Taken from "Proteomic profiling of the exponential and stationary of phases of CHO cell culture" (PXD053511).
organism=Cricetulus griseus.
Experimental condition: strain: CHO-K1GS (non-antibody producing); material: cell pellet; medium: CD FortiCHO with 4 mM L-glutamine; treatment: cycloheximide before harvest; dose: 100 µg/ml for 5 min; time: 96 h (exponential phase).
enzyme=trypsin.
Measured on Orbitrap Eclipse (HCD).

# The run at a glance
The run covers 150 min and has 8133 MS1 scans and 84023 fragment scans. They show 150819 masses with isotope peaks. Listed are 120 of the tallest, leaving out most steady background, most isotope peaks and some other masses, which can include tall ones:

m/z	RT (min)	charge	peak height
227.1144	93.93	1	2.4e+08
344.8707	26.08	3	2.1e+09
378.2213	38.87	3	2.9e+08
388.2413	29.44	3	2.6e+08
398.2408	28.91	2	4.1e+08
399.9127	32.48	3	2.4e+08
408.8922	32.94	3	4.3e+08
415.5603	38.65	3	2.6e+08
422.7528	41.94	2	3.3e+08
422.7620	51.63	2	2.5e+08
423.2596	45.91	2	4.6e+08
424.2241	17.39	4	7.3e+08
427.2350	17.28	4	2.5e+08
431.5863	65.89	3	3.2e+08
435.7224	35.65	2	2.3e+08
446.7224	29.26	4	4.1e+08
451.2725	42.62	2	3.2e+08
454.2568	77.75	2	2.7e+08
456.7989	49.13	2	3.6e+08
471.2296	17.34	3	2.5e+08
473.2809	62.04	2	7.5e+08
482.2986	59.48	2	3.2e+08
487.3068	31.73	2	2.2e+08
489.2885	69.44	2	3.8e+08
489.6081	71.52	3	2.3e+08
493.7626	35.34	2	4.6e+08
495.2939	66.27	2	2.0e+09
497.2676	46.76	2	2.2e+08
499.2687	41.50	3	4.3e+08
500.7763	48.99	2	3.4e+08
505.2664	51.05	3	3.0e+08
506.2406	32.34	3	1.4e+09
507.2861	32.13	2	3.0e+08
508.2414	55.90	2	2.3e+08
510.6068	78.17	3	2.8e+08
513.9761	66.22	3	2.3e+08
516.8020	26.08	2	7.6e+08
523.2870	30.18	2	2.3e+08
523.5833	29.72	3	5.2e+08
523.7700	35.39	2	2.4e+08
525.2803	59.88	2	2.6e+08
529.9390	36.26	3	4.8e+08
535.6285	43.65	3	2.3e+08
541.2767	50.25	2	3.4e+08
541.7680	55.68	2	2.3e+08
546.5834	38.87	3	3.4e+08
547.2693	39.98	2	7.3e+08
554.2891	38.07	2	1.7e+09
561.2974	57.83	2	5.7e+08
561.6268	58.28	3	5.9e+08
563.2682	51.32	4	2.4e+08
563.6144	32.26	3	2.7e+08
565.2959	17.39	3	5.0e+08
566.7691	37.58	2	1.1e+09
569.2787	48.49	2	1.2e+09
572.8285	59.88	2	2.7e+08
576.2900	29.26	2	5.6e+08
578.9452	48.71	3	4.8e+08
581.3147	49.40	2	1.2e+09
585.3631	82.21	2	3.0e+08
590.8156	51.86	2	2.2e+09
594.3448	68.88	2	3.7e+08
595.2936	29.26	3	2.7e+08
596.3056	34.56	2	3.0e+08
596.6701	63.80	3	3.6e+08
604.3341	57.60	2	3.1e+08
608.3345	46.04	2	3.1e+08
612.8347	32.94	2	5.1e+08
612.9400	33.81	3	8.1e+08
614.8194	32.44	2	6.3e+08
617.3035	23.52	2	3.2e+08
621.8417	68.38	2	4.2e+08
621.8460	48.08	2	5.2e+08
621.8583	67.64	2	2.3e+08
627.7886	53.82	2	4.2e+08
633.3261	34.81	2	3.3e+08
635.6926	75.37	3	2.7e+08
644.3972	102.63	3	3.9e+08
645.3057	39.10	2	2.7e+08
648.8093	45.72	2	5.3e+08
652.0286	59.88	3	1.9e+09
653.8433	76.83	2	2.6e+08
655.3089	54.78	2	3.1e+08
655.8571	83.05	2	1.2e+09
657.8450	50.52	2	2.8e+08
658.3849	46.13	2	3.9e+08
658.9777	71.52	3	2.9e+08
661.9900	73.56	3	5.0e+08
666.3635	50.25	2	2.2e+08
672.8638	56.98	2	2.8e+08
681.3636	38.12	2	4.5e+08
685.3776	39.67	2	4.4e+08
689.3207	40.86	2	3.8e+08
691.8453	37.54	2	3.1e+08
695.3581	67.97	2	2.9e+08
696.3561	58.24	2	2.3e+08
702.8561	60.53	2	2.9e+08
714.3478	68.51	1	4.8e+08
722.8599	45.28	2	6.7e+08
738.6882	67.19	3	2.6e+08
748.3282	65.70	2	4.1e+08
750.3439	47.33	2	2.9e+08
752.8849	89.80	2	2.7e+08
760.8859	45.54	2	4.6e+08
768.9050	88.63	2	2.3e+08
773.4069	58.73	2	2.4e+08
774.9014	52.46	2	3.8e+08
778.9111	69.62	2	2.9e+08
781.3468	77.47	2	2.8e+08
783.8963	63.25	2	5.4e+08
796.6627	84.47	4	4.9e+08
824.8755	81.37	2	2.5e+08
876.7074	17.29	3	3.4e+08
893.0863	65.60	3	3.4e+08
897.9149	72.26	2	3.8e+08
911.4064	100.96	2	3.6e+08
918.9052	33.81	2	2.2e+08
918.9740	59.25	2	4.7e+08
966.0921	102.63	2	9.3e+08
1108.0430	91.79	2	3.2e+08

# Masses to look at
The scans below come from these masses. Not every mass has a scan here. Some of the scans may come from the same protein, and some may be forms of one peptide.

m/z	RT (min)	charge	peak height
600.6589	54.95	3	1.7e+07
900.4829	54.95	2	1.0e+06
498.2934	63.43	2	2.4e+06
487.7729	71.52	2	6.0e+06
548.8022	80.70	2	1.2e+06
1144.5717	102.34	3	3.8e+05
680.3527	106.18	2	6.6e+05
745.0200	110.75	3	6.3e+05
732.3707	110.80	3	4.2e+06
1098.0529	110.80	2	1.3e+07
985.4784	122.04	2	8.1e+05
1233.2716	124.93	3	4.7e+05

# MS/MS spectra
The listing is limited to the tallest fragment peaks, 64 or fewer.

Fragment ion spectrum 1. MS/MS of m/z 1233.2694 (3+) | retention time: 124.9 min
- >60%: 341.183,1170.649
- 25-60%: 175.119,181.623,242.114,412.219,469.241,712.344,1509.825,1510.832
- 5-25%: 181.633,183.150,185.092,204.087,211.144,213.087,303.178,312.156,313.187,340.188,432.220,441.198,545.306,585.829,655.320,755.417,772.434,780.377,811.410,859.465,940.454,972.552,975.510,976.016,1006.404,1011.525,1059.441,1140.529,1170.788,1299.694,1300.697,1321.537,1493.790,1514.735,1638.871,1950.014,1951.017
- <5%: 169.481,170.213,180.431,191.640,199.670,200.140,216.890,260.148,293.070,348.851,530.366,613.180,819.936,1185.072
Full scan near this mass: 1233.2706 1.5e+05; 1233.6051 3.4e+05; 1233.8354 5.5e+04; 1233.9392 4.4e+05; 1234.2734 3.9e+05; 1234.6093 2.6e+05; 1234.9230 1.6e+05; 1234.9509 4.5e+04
Candidate: not identified

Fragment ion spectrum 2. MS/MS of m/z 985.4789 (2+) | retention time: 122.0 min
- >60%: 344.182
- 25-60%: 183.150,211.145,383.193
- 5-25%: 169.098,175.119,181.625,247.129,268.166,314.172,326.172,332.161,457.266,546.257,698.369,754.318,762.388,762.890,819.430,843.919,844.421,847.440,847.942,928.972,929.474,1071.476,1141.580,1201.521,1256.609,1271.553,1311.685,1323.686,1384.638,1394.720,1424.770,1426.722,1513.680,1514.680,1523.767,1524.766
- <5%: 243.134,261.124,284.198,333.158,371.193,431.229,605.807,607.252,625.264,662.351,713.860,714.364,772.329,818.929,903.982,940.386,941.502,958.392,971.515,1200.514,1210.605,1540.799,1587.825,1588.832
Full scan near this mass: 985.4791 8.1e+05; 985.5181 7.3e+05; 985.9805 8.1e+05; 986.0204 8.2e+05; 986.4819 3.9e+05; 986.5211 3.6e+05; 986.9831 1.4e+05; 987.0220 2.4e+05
Candidate: EYFGQFGEIEAIELPID
Confidence: 99%
Marked peaks: 247.129 is y(2)+ +ID; 344.182 is y(3)+ +P; 457.266 is y(4)+ +L; 1141.580 is y(10)+; 625.264 is b(5)+; 772.329 is b(6)+ +F; 958.392 is b(8)+ +GE; 1071.476 is b(9)+ +I; 1200.514 is b(10)+ +E; 1271.553 is b(11)+ +A; 1384.638 is b(12)+ +I; 1513.680 is b(13)+ +E; 326.172 is y(3)-H2O+; 607.252 is b(5)-H2O+; 754.318 is b(6)-H2O+; 940.386 is b(8)-H2O+; 314.172 is internal-IEA; 333.158 is internal-FGQ; 1201.521 is b(10)+ isotope; 1514.680 is b(13)+ isotope

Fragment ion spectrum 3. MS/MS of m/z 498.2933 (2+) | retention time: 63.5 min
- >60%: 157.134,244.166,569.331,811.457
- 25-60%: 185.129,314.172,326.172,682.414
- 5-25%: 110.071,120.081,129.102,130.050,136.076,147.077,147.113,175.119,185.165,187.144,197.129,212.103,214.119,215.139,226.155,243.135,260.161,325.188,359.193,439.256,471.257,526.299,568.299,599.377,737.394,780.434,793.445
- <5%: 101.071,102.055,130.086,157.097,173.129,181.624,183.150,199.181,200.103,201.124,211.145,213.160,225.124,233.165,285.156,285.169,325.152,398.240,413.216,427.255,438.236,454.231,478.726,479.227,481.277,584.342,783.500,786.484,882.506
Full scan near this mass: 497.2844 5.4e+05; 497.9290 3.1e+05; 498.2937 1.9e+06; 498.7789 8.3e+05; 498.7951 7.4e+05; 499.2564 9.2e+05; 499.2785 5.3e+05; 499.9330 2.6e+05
Candidate: AIELPIDPK
Confidence: 99%
Marked peaks: 147.113 is y(1)+ +K; 244.166 is y(2)+ +P; 359.193 is y(3)+ +D; 569.331 is y(5)+ +PI; 285.169 is y(5)++; 682.414 is y(6)+ +L; 811.457 is y(7)+ +E; 185.129 is b(2)+ +AI; 314.172 is b(3)+ +E; 427.255 is b(4)+ +L; 129.102 is y(1)-H2O+; 130.086 is y(1)-NH3+; 226.155 is y(2)-H2O+; 793.445 is y(7)-H2O+; 157.134 is a(2)+; 183.150 is internal-LP-CO; 211.145 is internal-LP; 215.139 is internal-IE-CO; 225.124 is internal-IE-H2O; 243.135 is internal-IE; 326.172 is internal-PID; 439.256 is internal-LPID; 102.055 is imm. E

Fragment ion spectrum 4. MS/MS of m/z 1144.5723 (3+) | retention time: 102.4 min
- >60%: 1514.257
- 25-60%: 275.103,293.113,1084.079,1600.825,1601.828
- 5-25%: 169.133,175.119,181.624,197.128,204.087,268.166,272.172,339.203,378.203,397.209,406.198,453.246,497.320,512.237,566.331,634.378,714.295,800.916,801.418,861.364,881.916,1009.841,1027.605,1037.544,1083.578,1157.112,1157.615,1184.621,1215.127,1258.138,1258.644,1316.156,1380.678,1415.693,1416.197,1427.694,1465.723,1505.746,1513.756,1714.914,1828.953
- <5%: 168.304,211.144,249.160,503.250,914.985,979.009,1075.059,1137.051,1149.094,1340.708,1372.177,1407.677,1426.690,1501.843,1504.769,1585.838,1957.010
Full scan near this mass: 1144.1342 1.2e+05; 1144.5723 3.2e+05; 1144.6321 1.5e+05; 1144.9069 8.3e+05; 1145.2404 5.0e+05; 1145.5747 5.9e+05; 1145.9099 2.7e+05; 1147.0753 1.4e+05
Candidate: [Acetyl]-SYIPVAEDSDFPIQNLPYGVFSTQSHPKPR
Confidence: 99%
Marked peaks: 175.119 is y(1)+ +R; 272.172 is y(2)+ +P; 497.320 is y(4)+ +PK; 249.160 is y(4)++; 634.378 is y(5)+ +H; 1037.544 is y(9)+; 1184.621 is y(10)+ +F; 1340.708 is y(12)+ +GV; 1600.825 is y(14)+ +PY; 800.916 is y(14)++; 1083.578 is y(19)++; 1157.112 is y(20)++ +F; 1258.138 is y(22)++ +SD; 1415.693 is y(25)++ +AED; 1513.756 is y(27)++ +PV; 293.113 is b(2)+ +[Acetyl]-SY; 406.198 is b(3)+ +I; 503.250 is b(4)+ +P; 1075.059 is y(19)-NH3++; 275.103 is b(2)-H2O+; 378.203 is a(3)+; 268.166 is internal-PVA; 339.203 is internal-PIQ; 397.209 is internal-PVAE; 453.246 is internal-PIQN; 512.237 is internal-PVAED; 566.331 is internal-PIQNL; 801.418 is y(14)++ isotope; 1084.079 is y(19)++ isotope; 1258.644 is y(22)++ isotope; 1601.828 is y(14)+ isotope

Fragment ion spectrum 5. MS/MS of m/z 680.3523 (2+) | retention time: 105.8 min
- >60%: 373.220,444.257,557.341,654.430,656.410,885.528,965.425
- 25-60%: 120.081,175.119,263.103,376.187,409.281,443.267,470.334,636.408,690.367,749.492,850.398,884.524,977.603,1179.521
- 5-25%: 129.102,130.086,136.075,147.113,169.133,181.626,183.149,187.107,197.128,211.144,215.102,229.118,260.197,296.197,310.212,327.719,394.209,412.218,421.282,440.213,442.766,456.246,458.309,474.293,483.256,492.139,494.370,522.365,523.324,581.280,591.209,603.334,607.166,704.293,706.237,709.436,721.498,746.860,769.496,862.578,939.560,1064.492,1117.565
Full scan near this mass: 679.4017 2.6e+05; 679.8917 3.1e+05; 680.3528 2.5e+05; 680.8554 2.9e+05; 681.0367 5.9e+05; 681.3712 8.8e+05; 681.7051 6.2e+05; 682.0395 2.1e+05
Candidate: no peptide assigned
A peptide near this m/z would explain some peaks: LPVVIGGLLDVDC[Carbamidomethyl]SEDVIK (3+, m/z 681.04): 147.113 is y(1)+; 211.144 is b(2)+; 260.197 is y(2)+; 310.212 is b(3)+; 409.281 is b(4)+; 474.293 is y(4)+; 522.365 is b(5)+; 603.334 is y(5)+; 636.408 is b(7)+; 690.367 is y(6)+; 749.492 is b(8)+; 850.398 is y(7)+; 862.578 is b(9)+; 965.425 is y(8)+; 977.603 is b(10)+; 1064.492 is y(9)+; 1179.521 is y(10)+

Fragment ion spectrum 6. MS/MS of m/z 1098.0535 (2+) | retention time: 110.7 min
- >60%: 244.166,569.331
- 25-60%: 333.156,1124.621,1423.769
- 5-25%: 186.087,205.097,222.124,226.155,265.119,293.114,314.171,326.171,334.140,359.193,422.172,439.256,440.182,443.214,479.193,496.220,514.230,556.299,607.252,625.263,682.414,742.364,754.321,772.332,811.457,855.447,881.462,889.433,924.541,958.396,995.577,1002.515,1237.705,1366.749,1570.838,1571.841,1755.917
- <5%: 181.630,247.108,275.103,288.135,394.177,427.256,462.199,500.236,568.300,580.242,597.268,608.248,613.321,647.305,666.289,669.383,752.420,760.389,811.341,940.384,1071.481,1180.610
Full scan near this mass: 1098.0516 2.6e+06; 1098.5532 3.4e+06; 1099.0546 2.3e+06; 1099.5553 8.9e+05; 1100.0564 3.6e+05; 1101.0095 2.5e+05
Against scan 2, this peptide measures about 225.15 Da heavier. The peaks in common include scan 2's b(5)+, b(6)+, b(8)+ and b(9)+. Shifted by that mass: that scan's y(3)+ to 569.331 (y(5)+ here), y(4)+ to 682.414 (y(6)+ here), y(10)+ to 1366.749 (y(12)+ here).
Candidate: EYFGQFGEIEAIELPIDPK
Confidence: 99%
Marked peaks: 244.166 is y(2)+ +PK; 359.193 is y(3)+ +D; 569.331 is y(5)+ +PI; 682.414 is y(6)+ +L; 811.457 is y(7)+ +E; 924.541 is y(8)+ +I; 995.577 is y(9)+ +A; 1124.621 is y(10)+ +E; 1237.705 is y(11)+ +I; 1366.749 is y(12)+ +E; 1423.769 is y(13)+ +G; 1570.838 is y(14)+ +F; 1755.917 is y(16)+ +GQ; 293.114 is b(2)+ +EY; 440.182 is b(3)+ +F; 625.263 is b(5)+ +GQ; 772.332 is b(6)+ +F; 958.396 is b(8)+ +GE; 1071.481 is b(9)+ +I; 226.155 is y(2)-H2O+; 275.103 is b(2)-H2O+; 422.172 is b(3)-H2O+; 479.193 is b(4)-H2O+; 607.252 is b(5)-H2O+; 754.321 is b(6)-H2O+; 811.341 is b(7)-H2O+; 940.384 is b(8)-H2O+; 265.119 is a(2)+; 597.268 is a(5)+; 186.087 is internal-GQ; 205.097 is internal-FG; 314.171 is internal-IEA; 326.171 is internal-PID; 333.156 is internal-FGQ; 334.140 is internal-FGE; 427.256 is internal-IEAI; 439.256 is internal-LPID; 443.214 is internal-EIEA; 462.199 is internal-QFGE; 496.220 is internal-YFGQ; 1571.841 is y(14)+ isotope

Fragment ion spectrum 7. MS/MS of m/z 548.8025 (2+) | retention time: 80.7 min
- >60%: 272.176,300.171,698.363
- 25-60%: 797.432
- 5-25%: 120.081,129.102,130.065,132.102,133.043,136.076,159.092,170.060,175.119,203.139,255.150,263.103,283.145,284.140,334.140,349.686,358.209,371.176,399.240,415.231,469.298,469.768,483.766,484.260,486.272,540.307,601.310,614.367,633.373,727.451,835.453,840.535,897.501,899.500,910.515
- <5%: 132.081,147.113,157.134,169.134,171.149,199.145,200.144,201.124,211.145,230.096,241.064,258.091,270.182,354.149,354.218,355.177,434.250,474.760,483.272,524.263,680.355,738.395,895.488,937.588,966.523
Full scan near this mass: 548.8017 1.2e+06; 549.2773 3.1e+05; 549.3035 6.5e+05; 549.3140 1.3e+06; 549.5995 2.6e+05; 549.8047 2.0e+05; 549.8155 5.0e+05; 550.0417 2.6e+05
Candidate: WLVPWGPNK
Confidence: 99%
Marked peaks: 147.113 is y(1)+ +K; 358.209 is y(3)+ +PN; 415.231 is y(4)+ +G; 601.310 is y(5)+ +W; 698.363 is y(6)+ +P; 349.686 is y(6)++; 797.432 is y(7)+ +V; 910.515 is y(8)+ +L; 300.171 is b(2)+ +WL; 399.240 is b(3)+ +V; 129.102 is y(1)-H2O+; 272.176 is a(2)+; 284.140 is internal-PW; 159.092 is imm. W

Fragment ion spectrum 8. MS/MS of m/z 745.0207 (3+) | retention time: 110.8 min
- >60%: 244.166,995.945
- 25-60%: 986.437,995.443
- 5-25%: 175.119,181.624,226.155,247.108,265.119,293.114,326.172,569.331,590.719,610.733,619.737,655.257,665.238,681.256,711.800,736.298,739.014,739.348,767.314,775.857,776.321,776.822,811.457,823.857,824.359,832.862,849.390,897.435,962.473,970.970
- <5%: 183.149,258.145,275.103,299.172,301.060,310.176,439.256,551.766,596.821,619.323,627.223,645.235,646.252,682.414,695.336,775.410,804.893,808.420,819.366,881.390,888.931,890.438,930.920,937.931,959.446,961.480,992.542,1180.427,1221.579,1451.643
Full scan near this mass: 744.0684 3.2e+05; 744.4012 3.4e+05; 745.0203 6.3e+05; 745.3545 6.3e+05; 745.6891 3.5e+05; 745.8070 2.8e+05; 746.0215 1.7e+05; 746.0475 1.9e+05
Candidate: EYFGQFGEIEAIELPIDPK plus a calcium ion in place of two protons (+37.947 Da), site not determined
Confidence: 40%
Marked peaks: 244.166 is y(2)+ +PK; 569.331 is y(5)+ +PID; 682.414 is y(6)+ +L; 811.457 is y(7)+ +E; 804.893 is y(14)++; 897.435 is y(16)++ +GQ; 970.970 is y(17)++ +F; 293.114 is b(2)+ +EY; 226.155 is y(2)-H2O+; 275.103 is b(2)-H2O+; 265.119 is a(2)+; 739.014 is precursor-H2O+++; 739.348 is precursor-NH3+++; 326.172 is internal-PID; 439.256 is internal-LPID

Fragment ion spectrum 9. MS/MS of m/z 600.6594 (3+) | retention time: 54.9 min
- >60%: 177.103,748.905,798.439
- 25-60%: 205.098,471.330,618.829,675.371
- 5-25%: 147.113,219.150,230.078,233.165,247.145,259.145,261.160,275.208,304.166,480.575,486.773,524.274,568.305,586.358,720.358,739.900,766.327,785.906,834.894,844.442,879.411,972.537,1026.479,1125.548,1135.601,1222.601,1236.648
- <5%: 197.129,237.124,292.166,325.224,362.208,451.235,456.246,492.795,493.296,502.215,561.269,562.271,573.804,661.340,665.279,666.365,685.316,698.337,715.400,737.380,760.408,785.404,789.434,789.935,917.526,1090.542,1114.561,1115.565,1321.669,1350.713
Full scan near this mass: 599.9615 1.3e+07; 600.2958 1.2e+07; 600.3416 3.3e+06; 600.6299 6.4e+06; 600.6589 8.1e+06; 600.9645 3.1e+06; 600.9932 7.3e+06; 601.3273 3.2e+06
Candidate: GFVFITYKEEDPVKK
Confidence: 99%
Marked peaks: 147.113 is y(1)+ +K; 275.208 is y(2)+ +K; 471.330 is y(4)+ +PV; 586.358 is y(5)+ +D; 715.400 is y(6)+ +E; 844.442 is y(7)+ +E; 972.537 is y(8)+ +K; 486.773 is y(8)++; 1135.601 is y(9)+ +Y; 568.305 is y(9)++; 1236.648 is y(10)+ +T; 618.829 is y(10)++; 675.371 is y(11)++ +I; 748.905 is y(12)++ +F; 798.439 is y(13)++ +V; 205.098 is b(2)+ +GF; 304.166 is b(3)+ +V; 451.235 is b(4)+ +F; 666.365 is y(11)-H2O++; 739.900 is y(12)-H2O++; 789.434 is y(13)-H2O++; 177.103 is a(2)+; 197.129 is internal-PV; 219.150 is internal-FV-CO; 233.165 is internal-FI-CO; 247.145 is internal-FV; 261.160 is internal-FI; 292.166 is internal-YK; 325.224 is internal-PVK; 362.208 is internal-FIT; 502.215 is internal-KEED; 789.935 is y(13)-H2O++ isotope

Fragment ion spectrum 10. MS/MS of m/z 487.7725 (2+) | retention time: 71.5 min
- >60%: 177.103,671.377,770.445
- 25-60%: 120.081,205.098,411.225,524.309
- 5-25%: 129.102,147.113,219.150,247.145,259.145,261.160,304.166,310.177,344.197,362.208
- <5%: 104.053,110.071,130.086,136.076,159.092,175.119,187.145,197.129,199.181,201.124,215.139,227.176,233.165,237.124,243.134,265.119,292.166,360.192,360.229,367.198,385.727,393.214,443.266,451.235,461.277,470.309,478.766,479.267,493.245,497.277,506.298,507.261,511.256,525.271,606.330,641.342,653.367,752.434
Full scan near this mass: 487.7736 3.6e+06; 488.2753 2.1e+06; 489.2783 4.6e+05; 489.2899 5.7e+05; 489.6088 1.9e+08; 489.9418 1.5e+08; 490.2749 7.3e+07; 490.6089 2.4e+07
Compared with scan 9, this peptide measures about 825.43 Da lighter. Shared peaks include scan 9's b(2)+, b(3)+, b(4)+ and y(1)+. Moved by the same mass, divided by the ion's charge: scan 9's y(9)+ to 310.177 (y(2)+ here), y(10)+ to 411.225 (y(3)+ here), y(13)++ to 385.727 (y(6)++ here).
Candidate: GFVFITYK
Confidence: 99%
Marked peaks: 147.113 is y(1)+ +K; 310.177 is y(2)+ +Y; 411.225 is y(3)+ +T; 524.309 is y(4)+ +I; 671.377 is y(5)+ +F; 770.445 is y(6)+ +V; 385.727 is y(6)++; 205.098 is b(2)+ +GF; 304.166 is b(3)+ +V; 451.235 is b(4)+ +F; 129.102 is y(1)-H2O+; 130.086 is y(1)-NH3+; 292.166 is y(2)-H2O+; 393.214 is y(3)-H2O+; 506.298 is y(4)-H2O+; 653.367 is y(5)-H2O+; 752.434 is y(6)-H2O+; 177.103 is a(2)+; 478.766 is precursor-H2O++; 187.145 is internal-IT-CO; 197.129 is internal-IT-H2O; 215.139 is internal-IT; 219.150 is internal-FV-CO; 233.165 is internal-FI-CO; 237.124 is internal-TY-CO; 247.145 is internal-FV; 261.160 is internal-FI; 265.119 is internal-TY; 344.197 is internal-FIT-H2O; 360.229 is internal-VFI; 362.208 is internal-FIT; 461.277 is internal-VFIT; 525.271 is internal-FITY; 120.081 is imm. F; 136.076 is imm. Y; 479.267 is precursor-H2O++ isotope

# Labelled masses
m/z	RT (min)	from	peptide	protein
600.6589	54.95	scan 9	GFVFITYKEEDPVKK	Hnrnpab
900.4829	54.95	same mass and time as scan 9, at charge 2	GFVFITYKEEDPVKK	Hnrnpab
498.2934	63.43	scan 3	AIELPIDPK	Hnrnpab
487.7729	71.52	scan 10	GFVFITYK	Hnrnpab
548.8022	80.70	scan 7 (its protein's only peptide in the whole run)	WLVPWGPNK	Wls (rests on one peptide)
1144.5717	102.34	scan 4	[Acetyl]-SYIPVAEDSDFPIQNLPYGVFSTQSHPKPR	Fah
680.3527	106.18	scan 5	unassigned	-
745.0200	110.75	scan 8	EYFGQFGEIEAIELPIDPK with a calcium ion in place of two protons (+37.947 Da); the site is not settled (only a guess)	Hnrnpab, if the peptide is right
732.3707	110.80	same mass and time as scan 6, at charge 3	EYFGQFGEIEAIELPIDPK	Hnrnpab
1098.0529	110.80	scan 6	EYFGQFGEIEAIELPIDPK	Hnrnpab
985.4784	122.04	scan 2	EYFGQFGEIEAIELPID	Hnrnpab
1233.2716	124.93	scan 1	unassigned	-

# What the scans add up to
- Scans 2, 3, 6, 9 and 10: 5 peptides of Heterogeneous nuclear ribonucleoprotein A/B (Hnrnpab, A0A8C2LKX7). These scans cover residues 177-195 and 201-215 of its 334 residues. Scan 8 may belong here too.